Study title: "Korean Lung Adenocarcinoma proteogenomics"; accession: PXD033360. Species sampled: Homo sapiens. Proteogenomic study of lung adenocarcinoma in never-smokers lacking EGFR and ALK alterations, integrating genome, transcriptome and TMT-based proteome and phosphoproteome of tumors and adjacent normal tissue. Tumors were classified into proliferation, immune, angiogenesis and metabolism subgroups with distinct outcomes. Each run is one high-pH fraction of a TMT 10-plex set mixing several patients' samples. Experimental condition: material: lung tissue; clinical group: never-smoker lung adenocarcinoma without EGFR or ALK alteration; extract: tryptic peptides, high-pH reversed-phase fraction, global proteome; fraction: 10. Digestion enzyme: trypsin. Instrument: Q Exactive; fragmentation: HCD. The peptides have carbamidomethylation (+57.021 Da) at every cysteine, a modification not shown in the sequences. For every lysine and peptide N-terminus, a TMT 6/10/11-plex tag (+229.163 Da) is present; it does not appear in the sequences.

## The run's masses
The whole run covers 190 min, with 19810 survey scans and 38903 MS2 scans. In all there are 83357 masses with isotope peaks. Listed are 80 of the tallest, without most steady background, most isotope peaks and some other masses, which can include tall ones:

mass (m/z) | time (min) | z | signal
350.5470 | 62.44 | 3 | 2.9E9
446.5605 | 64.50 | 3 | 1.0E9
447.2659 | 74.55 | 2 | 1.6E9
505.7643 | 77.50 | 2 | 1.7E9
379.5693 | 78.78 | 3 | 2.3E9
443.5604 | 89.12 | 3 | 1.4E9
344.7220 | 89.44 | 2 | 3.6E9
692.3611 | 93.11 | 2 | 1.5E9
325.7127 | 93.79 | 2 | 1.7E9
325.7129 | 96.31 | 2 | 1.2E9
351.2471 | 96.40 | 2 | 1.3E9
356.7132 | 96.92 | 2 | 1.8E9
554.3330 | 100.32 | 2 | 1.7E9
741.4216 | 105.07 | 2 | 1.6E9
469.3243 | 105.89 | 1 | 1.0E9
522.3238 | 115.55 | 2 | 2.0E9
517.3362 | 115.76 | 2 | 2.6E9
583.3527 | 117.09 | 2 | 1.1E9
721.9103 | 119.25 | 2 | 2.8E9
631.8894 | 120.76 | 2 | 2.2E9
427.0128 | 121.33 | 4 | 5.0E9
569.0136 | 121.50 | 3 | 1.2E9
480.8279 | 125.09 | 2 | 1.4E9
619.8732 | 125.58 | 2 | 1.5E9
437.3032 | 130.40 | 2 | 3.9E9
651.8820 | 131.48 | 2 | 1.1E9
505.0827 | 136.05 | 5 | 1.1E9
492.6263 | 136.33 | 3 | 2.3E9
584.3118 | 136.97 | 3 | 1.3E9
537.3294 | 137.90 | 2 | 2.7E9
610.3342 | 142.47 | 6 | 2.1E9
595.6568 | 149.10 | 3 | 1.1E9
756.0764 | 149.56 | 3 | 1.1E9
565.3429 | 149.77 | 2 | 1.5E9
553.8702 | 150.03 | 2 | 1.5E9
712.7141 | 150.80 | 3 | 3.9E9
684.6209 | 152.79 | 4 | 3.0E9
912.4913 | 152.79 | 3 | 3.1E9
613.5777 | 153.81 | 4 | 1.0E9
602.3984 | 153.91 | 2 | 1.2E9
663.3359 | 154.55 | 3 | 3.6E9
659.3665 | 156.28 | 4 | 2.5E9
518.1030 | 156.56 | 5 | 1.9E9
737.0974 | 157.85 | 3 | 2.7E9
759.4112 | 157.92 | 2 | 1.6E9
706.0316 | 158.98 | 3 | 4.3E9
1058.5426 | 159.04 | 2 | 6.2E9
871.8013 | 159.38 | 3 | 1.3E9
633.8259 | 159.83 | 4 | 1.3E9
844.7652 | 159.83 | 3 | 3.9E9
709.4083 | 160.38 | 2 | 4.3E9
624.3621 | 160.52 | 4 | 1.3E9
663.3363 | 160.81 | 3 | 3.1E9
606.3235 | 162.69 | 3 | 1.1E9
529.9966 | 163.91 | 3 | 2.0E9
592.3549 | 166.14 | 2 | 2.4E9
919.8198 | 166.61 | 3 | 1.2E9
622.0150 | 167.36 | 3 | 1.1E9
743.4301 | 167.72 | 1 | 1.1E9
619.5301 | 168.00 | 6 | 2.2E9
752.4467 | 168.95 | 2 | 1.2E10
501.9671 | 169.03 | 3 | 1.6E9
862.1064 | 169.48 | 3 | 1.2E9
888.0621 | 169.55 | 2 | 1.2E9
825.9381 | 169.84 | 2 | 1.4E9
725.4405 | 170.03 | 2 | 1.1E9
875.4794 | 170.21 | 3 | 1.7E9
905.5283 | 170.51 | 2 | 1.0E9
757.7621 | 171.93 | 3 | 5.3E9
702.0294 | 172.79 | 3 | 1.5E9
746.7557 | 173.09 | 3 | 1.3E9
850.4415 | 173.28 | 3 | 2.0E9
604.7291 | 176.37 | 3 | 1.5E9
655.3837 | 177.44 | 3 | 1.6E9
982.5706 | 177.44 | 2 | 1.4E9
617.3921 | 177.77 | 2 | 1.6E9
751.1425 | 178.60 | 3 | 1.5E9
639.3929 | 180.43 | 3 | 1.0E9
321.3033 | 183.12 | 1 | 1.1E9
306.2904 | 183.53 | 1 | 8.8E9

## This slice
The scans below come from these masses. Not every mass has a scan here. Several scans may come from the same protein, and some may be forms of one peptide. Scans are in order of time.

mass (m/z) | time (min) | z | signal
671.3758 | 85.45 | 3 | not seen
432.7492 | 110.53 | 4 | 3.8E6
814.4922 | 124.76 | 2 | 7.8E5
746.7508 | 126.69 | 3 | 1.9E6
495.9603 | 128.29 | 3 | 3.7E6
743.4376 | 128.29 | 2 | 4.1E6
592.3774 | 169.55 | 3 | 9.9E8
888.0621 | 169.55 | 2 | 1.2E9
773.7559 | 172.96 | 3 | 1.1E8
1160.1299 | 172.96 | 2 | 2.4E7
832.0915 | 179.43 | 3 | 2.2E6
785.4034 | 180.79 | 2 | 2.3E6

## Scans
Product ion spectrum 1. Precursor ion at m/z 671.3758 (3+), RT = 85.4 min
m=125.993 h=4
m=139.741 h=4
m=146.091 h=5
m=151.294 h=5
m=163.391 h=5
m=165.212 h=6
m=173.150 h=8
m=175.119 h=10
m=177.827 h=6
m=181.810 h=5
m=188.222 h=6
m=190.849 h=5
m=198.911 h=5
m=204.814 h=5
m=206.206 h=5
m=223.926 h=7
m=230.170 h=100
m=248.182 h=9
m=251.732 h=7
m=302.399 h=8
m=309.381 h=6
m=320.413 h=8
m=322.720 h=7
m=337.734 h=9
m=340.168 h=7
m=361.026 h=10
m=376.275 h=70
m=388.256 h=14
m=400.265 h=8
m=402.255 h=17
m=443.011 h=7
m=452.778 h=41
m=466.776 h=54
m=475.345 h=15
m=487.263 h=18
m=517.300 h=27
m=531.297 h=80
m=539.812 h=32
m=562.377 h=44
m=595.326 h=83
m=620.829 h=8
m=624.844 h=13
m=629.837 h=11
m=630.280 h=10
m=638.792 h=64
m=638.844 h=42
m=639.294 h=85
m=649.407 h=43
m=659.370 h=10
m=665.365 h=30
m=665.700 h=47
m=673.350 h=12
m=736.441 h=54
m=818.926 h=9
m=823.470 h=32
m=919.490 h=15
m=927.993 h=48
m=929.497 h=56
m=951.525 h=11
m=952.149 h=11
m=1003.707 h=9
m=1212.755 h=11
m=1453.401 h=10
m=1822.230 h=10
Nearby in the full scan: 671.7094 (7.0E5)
Proposed peptides:
- KSEEEQSSSSVK (high, 99%)
Source protein: Heterogeneous nuclear ribonucleoproteins C1/C2 (HNRNPC, P07910)
Peak annotations: 230.170 [tag ion]; 337.734 [b2^2]; 376.275 [y1]; 402.255 [b3^2]; 466.776 [b4^2]; 475.345 [y2]; 531.297 [b5^2]; 562.377 [y3]; 595.326 [b6^2]; 629.837 [b7-18^2]; 638.844 [b7^2]; 649.407 [y4]; 665.365 [prec-18^3]; 665.700 [prec-17^3]; 673.350 [b8-18^2]; 736.441 [y5]; 818.926 [b11^2]; 823.470 [y6]; 951.525 [y7]

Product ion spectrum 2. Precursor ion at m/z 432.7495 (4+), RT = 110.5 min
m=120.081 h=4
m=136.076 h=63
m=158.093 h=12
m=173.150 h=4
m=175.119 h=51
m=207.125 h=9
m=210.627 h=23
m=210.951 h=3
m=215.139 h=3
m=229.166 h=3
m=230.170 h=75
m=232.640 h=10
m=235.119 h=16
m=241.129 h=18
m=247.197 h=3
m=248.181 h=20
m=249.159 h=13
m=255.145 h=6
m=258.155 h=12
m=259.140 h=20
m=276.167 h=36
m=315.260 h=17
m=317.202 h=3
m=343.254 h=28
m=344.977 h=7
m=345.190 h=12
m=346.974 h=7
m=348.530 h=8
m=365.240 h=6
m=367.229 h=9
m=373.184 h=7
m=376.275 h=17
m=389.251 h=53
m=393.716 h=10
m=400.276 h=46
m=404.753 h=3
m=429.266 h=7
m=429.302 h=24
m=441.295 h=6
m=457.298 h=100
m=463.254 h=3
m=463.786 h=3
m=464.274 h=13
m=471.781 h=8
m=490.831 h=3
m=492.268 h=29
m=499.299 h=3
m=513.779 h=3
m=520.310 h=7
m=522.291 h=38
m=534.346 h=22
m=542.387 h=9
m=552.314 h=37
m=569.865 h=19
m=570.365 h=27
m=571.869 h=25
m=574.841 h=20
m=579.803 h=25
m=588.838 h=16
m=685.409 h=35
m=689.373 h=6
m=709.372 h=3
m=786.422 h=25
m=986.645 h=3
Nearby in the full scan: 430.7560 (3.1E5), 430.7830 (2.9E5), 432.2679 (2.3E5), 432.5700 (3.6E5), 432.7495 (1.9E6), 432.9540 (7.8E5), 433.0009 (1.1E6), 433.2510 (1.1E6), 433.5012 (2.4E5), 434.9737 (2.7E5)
Proposed peptides:
- LGGLDTRPHYITR (high, 99%)
Source protein: Vacuolar protein sorting-associated protein 52 homolog (VPS52, Q8N1B4)
Peak annotations: 136.076 [imm. Y]; 158.093 [y1-17]; 175.119 [y1]; 207.125 [internal PH-28]; 215.139 [internal IT]; 230.170 [tag ion]; 235.119 [internal PH]; 258.155 [y2-18]; 259.140 [y2-17]; 276.167 [y2]; 315.260 [a1]; 343.254 [b1]; 345.190 [y5^2]; 348.530 [y8^3]; 373.184 [internal DTR]; 389.251 [y3]; 393.716 [y6^2]; 400.276 [b2]; 429.302 [a3]; 457.298 [b3]; 463.254 [y7-17^2]; 471.781 [b7^2]; 492.268 [internal TRPH]; 513.779 [y8-17^2]; 520.310 [b8^2]; 522.291 [y8^2]; 552.314 [y4]; 579.803 [y9^2]; 588.838 [b9^2]; 685.409 [b5]; 689.373 [y5]; 786.422 [y6]

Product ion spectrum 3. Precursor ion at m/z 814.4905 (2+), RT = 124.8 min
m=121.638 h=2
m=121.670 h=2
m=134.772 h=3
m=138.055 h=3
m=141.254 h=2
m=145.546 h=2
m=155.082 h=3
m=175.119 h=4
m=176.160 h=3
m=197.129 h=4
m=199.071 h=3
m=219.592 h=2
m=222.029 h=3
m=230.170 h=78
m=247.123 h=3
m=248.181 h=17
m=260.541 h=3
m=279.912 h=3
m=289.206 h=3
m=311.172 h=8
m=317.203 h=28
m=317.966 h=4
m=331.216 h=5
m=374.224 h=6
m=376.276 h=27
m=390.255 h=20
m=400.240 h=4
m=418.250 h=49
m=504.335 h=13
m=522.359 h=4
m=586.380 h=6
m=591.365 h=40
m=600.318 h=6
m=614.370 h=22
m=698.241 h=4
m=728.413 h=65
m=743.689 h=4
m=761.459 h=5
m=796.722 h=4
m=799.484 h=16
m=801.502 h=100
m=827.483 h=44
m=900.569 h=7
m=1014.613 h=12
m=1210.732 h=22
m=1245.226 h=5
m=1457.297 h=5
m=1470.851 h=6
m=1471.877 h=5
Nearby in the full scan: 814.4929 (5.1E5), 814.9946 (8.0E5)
Proposed peptides:
- STPVNVPISQK (high, 99%)
Source protein: Programmed cell death 6-interacting protein (PDCD6IP, Q8WUM4)
Peak annotations: 197.129 [internal PV]; 230.170 [tag ion]; 289.206 [a1]; 311.172 [internal PVN]; 317.203 [b1]; 376.276 [y1]; 390.255 [a2]; 400.240 [b2-18]; 418.250 [b2]; 504.335 [y2]; 586.380 [a4]; 591.365 [y3]; 614.370 [b4]; 728.413 [b5]; 799.484 [a6]; 801.502 [y5]; 827.483 [b6]; 900.569 [y6]; 1014.613 [y7]; 1210.732 [y9]

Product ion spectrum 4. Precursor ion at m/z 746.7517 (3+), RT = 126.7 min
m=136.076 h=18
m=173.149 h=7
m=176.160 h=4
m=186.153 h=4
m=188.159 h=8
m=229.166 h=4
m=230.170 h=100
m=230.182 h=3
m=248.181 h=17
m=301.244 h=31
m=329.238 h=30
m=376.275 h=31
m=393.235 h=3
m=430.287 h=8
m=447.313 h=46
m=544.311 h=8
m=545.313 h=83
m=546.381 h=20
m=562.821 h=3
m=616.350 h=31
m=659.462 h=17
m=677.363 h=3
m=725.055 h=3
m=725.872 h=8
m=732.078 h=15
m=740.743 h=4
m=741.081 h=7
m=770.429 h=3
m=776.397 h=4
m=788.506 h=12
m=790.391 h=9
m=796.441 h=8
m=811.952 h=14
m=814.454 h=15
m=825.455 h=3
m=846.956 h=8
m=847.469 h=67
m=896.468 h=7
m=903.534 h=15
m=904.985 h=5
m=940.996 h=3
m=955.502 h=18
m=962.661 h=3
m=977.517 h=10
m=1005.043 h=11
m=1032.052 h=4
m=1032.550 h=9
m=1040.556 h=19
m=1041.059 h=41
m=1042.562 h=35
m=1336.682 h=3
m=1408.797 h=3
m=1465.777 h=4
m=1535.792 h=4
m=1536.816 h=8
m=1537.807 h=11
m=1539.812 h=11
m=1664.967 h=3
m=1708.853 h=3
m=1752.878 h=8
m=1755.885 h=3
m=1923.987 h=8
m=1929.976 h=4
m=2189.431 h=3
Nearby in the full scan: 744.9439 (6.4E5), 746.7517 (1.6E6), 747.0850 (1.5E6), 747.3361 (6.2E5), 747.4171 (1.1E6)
Proposed peptides:
- VTDAPTYTTRDELVAK (high, 99%)
Source protein: CDKN2A-interacting protein (CDKN2AIP, Q9NXV6)
Peak annotations: 136.076 [imm. Y]; 230.170 [tag ion]; 301.244 [a1]; 329.238 [b1]; 376.275 [y1]; 430.287 [b2]; 447.313 [y2]; 545.313 [b3]; 546.381 [y3]; 616.350 [b4]; 659.462 [y4]; 725.872 [b11^2]; 740.743 [prec-18^3]; 741.081 [prec-17^3]; 788.506 [y5]; 790.391 [b12^2]; 796.441 [b6-18]; 811.952 [y12^2]; 814.454 [b6]; 847.469 [y13^2]; 896.468 [b14^2]; 903.534 [y6]; 904.985 [y14^2]; 955.502 [y15^2]; 977.517 [b7]

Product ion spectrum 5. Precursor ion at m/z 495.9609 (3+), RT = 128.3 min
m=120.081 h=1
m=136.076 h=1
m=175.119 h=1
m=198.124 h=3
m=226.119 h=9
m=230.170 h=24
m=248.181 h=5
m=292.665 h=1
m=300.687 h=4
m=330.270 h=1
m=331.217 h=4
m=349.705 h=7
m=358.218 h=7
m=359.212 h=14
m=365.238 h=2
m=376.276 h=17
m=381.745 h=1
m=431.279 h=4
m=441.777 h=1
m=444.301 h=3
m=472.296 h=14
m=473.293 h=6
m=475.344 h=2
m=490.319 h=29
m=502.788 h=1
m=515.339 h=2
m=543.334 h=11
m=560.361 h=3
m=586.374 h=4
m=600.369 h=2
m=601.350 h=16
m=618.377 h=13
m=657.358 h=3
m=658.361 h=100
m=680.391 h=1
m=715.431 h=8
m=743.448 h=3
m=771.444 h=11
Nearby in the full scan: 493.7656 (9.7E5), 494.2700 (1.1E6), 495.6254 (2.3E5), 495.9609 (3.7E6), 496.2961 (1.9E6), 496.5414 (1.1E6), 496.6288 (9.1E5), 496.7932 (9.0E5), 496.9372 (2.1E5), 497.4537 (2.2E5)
Proposed peptides:
- ELADLPQNK (high, 99%)
Source protein: CDKN2A-interacting protein (CDKN2AIP, Q9NXV6)
Peak annotations: 198.124 [internal PQ-28]; 226.119 [internal PQ]; 230.170 [tag ion]; 331.217 [a1]; 349.705 [y4-17^2]; 358.218 [y4^2]; 359.212 [b1]; 376.276 [y1]; 444.301 [a2]; 472.296 [b2]; 473.293 [y2-17]; 490.319 [y2]; 515.339 [a3]; 543.334 [b3]; 600.369 [y3-18]; 601.350 [y3-17]; 618.377 [y3]; 658.361 [b4]; 715.431 [y4]; 743.448 [a5]; 771.444 [b5]

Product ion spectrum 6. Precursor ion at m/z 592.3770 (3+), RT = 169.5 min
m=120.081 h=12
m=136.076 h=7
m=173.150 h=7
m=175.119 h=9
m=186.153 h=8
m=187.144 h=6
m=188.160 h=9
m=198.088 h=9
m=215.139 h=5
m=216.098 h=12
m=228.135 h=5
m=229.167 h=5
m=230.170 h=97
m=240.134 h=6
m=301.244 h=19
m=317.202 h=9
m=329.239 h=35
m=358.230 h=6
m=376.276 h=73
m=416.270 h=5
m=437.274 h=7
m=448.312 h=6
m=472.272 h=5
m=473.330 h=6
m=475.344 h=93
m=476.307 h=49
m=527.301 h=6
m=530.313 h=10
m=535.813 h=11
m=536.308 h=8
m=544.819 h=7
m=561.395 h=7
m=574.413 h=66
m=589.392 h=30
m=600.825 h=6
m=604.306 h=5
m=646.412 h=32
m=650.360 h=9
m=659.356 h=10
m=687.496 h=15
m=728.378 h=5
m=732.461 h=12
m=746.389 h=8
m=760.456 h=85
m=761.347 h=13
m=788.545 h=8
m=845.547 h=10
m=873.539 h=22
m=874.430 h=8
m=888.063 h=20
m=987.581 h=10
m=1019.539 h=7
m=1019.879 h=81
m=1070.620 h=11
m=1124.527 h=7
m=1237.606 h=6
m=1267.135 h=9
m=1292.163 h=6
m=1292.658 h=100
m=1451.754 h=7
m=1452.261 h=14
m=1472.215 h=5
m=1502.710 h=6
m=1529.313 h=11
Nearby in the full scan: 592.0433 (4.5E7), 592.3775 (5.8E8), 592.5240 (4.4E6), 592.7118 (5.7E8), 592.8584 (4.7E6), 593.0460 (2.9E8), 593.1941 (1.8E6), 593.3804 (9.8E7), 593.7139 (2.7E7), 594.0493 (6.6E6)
Proposed peptides:
- VFIGNLNTLVVK (high, 99%)
Source protein: Heterogeneous nuclear ribonucleoproteins C1/C2 (HNRNPC, P07910) (or a close relative)
Peak annotations: 120.081 [imm. F]; 187.144 [internal TL-28]; 198.088 [internal NT-18]; 215.139 [internal TL]; 216.098 [internal NT]; 228.135 [internal NL]; 230.170 [tag ion]; 301.244 [a1]; 329.239 [b1]; 376.276 [y1]; 448.312 [a2]; 475.344 [y2]; 476.307 [b2]; 561.395 [a3]; 574.413 [y3]; 589.392 [b3]; 646.412 [b4]; 687.496 [y4]; 732.461 [a5]; 760.456 [b5]; 788.545 [y5]; 845.547 [a6]; 873.539 [b6]; 888.063 [prec^2]; 987.581 [b7]; 1070.620 [b8-18]

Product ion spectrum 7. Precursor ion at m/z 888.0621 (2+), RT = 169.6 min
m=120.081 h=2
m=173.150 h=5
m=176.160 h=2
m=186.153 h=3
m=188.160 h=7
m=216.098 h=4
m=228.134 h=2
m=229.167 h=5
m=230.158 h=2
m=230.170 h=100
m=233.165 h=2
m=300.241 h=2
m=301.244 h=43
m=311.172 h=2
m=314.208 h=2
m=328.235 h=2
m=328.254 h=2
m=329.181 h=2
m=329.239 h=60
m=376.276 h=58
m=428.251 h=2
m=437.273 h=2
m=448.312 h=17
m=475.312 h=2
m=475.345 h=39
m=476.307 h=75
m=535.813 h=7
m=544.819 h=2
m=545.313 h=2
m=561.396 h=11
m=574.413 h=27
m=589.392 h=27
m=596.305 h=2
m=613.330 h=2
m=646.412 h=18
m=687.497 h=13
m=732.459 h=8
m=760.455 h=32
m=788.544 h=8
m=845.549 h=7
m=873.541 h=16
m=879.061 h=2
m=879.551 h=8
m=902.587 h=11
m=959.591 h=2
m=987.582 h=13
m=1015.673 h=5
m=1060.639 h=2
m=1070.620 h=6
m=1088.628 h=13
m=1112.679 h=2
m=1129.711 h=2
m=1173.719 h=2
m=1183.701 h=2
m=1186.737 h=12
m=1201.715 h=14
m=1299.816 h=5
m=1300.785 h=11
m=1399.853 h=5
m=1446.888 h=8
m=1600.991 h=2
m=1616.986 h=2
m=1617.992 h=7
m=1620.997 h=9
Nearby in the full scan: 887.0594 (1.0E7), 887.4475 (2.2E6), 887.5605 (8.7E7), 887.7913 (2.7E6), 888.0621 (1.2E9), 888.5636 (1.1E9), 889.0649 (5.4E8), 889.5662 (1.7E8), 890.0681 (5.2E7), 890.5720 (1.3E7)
The same neutral mass as scan 6, at another charge and at about the same time. Shared peaks include that scan's b5, b6, b7, y1, y2, y3, y4 and y5.
Proposed peptides:
- VFIGNLNTLVVK (high, 99%)
Source protein: Heterogeneous nuclear ribonucleoproteins C1/C2 (HNRNPC, P07910) (or a close relative)
Peak annotations: 120.081 [imm. F]; 216.098 [internal NT]; 228.134 [internal NL]; 230.170 [tag ion]; 301.244 [a1]; 311.172 [internal LNT-18]; 314.208 [internal TLV]; 329.181 [internal LNT]; 329.239 [b1]; 376.276 [y1]; 428.251 [internal NTLV]; 448.312 [a2]; 475.345 [y2]; 476.307 [b2]; 561.396 [a3]; 574.413 [y3]; 589.392 [b3]; 646.412 [b4]; 687.497 [y4]; 732.459 [a5]; 760.455 [b5]; 788.544 [y5]; 845.549 [a6]; 873.541 [b6]; 879.061 [prec-18^2]; 879.551 [prec-17^2]; 902.587 [y6]; 959.591 [a7]; 987.582 [b7]; 1015.673 [y7]; 1060.639 [a8]; 1070.620 [b8-18]; 1088.628 [b8]; 1112.679 [y8-17]; 1129.711 [y8]; 1173.719 [a9]; 1183.701 [b9-18]; 1186.737 [y9]; 1201.715 [b9]; 1299.816 [y10]; 1300.785 [b10]; 1399.853 [b11]; 1446.888 [y11]

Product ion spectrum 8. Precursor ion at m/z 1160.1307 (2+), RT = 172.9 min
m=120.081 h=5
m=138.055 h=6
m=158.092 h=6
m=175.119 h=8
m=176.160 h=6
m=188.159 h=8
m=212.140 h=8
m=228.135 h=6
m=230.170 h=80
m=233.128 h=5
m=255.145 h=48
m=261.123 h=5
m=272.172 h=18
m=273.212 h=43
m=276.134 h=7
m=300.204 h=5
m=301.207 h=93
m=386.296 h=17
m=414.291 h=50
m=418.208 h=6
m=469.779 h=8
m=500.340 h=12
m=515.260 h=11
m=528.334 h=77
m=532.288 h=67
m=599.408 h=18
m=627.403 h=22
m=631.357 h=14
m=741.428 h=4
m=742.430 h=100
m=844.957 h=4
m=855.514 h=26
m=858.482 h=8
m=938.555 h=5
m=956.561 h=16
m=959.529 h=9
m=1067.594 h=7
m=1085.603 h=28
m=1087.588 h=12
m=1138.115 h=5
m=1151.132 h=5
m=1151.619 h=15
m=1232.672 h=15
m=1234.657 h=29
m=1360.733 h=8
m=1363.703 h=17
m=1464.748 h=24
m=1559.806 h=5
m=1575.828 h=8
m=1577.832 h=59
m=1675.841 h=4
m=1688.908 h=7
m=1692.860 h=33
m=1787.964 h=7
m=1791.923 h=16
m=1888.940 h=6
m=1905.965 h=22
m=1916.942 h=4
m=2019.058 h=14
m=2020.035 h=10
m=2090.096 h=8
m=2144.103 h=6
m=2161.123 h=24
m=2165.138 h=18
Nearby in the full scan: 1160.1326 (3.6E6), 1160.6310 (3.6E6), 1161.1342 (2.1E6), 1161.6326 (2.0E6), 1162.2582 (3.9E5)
Proposed peptides:
- ALNVDLTEFQTNLVPYPR (high, 99%)
Source protein: Tubulin alpha-1B chain (TUBA1B, P68363) (or a close relative)
Peak annotations: 120.081 [imm. F]; 158.092 [y1-17]; 175.119 [y1]; 228.135 [internal LN]; 230.170 [tag ion]; 233.128 [internal PY-28]; 255.145 [y2-17]; 261.123 [internal PY]; 272.172 [y2]; 273.212 [a1]; 276.134 [internal FQ]; 301.207 [b1]; 386.296 [a2]; 414.291 [b2]; 418.208 [y3-17]; 500.340 [a3]; 515.260 [y4-17]; 528.334 [b3]; 532.288 [y4]; 599.408 [a4]; 627.403 [b4]; 631.357 [y5]; 742.430 [b5]; 855.514 [b6]; 858.482 [y7]; 938.555 [b7-18]; 956.561 [b7]; 959.529 [y8]; 1067.594 [b8-18]; 1085.603 [b8]; 1087.588 [y9]; 1151.132 [prec-18^2]; 1151.619 [prec-17^2]; 1232.672 [b9]; 1234.657 [y10]; 1360.733 [b10]; 1363.703 [y11]; 1464.748 [y12]; 1575.828 [b12]; 1577.832 [y13]; 1675.841 [y14-17]; 1688.908 [b13]; 1692.860 [y14]; 1787.964 [b14]; 1791.923 [y15]; 1888.940 [y16-17]; 1905.965 [y16]; 2019.058 [y17]

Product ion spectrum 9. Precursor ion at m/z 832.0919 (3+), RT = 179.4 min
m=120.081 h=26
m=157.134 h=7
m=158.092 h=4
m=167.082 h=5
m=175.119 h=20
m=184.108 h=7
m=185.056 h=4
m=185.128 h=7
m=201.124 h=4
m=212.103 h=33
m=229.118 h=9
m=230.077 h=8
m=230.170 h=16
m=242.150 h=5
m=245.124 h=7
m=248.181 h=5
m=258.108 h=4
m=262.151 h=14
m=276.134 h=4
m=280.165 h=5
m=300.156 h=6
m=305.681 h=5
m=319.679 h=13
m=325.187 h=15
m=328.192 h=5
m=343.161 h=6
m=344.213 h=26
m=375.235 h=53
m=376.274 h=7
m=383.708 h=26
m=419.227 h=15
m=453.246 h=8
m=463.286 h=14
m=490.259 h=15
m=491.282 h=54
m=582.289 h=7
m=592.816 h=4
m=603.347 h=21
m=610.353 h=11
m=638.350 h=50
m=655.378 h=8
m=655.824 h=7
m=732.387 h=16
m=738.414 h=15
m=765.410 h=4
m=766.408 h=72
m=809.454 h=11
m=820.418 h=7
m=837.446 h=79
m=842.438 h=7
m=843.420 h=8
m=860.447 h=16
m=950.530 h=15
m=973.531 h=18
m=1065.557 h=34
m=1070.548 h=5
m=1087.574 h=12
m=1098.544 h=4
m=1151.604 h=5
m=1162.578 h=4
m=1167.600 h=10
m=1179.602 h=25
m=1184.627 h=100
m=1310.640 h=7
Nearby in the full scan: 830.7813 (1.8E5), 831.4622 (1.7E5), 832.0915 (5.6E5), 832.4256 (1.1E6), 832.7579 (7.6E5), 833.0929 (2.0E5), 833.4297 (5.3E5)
Proposed peptides:
- NFFQALDNMPNLQELDISR (high, 99%)
Source protein: Baculoviral IAP repeat-containing protein 1 (NAIP, Q13075)
Peak annotations: 120.081 [imm. F]; 157.134 [internal AL-28]; 158.092 [y1-17]; 175.119 [y1]; 184.108 [internal PN-28]; 185.128 [internal AL]; 201.124 [internal IS]; 212.103 [internal PN]; 229.118 [internal LD]; 230.077 [internal DN]; 230.170 [tag ion]; 242.150 [internal LQ]; 245.124 [y2-17]; 258.108 [internal QE]; 262.151 [y2]; 276.134 [internal FQ]; 300.156 [internal ALD]; 325.187 [internal PNL]; 343.161 [internal LDN]; 344.213 [b1]; 375.235 [y3]; 453.246 [internal PNLQ]; 463.286 [a2]; 490.259 [y4]; 491.282 [b2]; 582.289 [internal PNLQE]; 592.816 [y10^2]; 603.347 [y5]; 610.353 [a3]; 638.350 [b3]; 732.387 [y6]; 738.414 [a4]; 766.408 [b4]; 809.454 [a5]; 820.418 [b5-17]; 837.446 [b5]; 842.438 [y7-18]; 843.420 [y7-17]; 860.447 [y7]; 950.530 [b6]; 973.531 [y8]; 1065.557 [b7]; 1070.548 [y9-17]; 1087.574 [y9]; 1151.604 [a8]; 1162.578 [b8-17]; 1167.600 [y10-17]; 1179.602 [b8]; 1184.627 [y10]; 1310.640 [b9]

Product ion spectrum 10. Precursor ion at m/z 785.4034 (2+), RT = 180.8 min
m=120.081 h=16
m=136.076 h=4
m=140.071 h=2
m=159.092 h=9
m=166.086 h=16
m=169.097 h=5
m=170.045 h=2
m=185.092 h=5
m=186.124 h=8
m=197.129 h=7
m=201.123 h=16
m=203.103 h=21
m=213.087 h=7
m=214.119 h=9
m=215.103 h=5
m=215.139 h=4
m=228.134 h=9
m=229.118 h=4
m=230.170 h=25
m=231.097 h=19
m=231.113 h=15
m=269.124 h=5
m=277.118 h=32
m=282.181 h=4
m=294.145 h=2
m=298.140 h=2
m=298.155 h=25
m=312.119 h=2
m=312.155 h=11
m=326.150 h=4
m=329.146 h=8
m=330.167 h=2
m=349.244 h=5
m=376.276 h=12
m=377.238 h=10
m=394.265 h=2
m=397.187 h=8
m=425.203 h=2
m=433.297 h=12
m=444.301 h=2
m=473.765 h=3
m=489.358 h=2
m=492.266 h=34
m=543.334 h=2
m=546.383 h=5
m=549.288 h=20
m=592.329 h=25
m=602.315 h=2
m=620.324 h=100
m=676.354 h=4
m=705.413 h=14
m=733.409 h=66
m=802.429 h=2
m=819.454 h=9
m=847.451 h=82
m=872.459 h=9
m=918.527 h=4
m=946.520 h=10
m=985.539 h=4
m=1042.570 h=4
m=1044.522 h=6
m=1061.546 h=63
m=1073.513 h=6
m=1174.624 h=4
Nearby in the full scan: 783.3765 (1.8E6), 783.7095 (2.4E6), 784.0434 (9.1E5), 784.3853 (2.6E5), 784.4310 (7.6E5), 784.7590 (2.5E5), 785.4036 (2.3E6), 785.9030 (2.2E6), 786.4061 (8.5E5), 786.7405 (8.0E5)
Proposed peptides:
- FDGALNVDLTEF (high, 99%)
Source protein: Tubulin alpha-1B chain (TUBA1B, P68363) (or a close relative)
Peak annotations: 120.081 [imm. F]; 166.086 [y1]; 186.124 [internal NV-28]; 197.129 [internal LT-18]; 201.123 [internal DL-28]; 203.103 [internal TE-28]; 213.087 [internal TE-18]; 214.119 [internal NV]; 215.103 [internal VD]; 215.139 [internal LT]; 228.134 [internal LN]; 229.118 [internal DL]; 230.170 [tag ion]; 231.097 [internal TE]; 277.118 [y2-18]; 312.155 [internal DLT-18]; 329.146 [internal NVD]; 330.167 [internal DLT]; 349.244 [a1]; 377.238 [b1]; 492.266 [b2]; 549.288 [b3]; 592.329 [a4]; 602.315 [b4-18]; 620.324 [b4]; 705.413 [a5]; 733.409 [b5]; 819.454 [a6]; 847.451 [b6]; 918.527 [a7]; 946.520 [b7]; 1044.522 [b8-17]; 1061.546 [b8]; 1174.624 [b9]

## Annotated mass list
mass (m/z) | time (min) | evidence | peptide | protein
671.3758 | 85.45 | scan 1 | KSEEEQSSSSVK | HNRNPC
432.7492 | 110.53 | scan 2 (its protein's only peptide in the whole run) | LGGLDTRPHYITR | VPS52 (rests on one peptide)
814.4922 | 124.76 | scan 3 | STPVNVPISQK | PDCD6IP
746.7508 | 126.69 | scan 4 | VTDAPTYTTRDELVAK | CDKN2AIP
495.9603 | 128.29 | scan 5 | ELADLPQNK | CDKN2AIP
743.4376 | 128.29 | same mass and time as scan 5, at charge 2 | ELADLPQNK | CDKN2AIP
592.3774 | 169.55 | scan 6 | VFIGNLNTLVVK | HNRNPC (or a close relative)
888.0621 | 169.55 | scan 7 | VFIGNLNTLVVK | HNRNPC (or a close relative)
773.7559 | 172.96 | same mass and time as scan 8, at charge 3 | ALNVDLTEFQTNLVPYPR | TUBA1B (or a close relative)
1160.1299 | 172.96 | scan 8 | ALNVDLTEFQTNLVPYPR | TUBA1B (or a close relative)
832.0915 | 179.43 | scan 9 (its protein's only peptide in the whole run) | NFFQALDNMPNLQELDISR | NAIP (rests on one peptide)
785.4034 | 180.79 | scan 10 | FDGALNVDLTEF | TUBA1B (or a close relative)

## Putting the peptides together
- Scans 1, 6 and 7: 2 peptides of Heterogeneous nuclear ribonucleoproteins C1/C2 (HNRNPC, P07910). These scans cover residues 18-29 and 232-243 of its 306 residues. 1 of the peptides could also come from a close relative.
- Scans 4 and 5: 2 peptides of CDKN2A-interacting protein (CDKN2AIP, Q9NXV6). These scans cover residues 109-124 and 487-495 of its 580 residues.
- Scans 8 and 10: 2 peptides of Tubulin alpha-1B chain (TUBA1B, P68363). These scans cover residues 244-264 of its 451 residues. Each could also come from a close relative.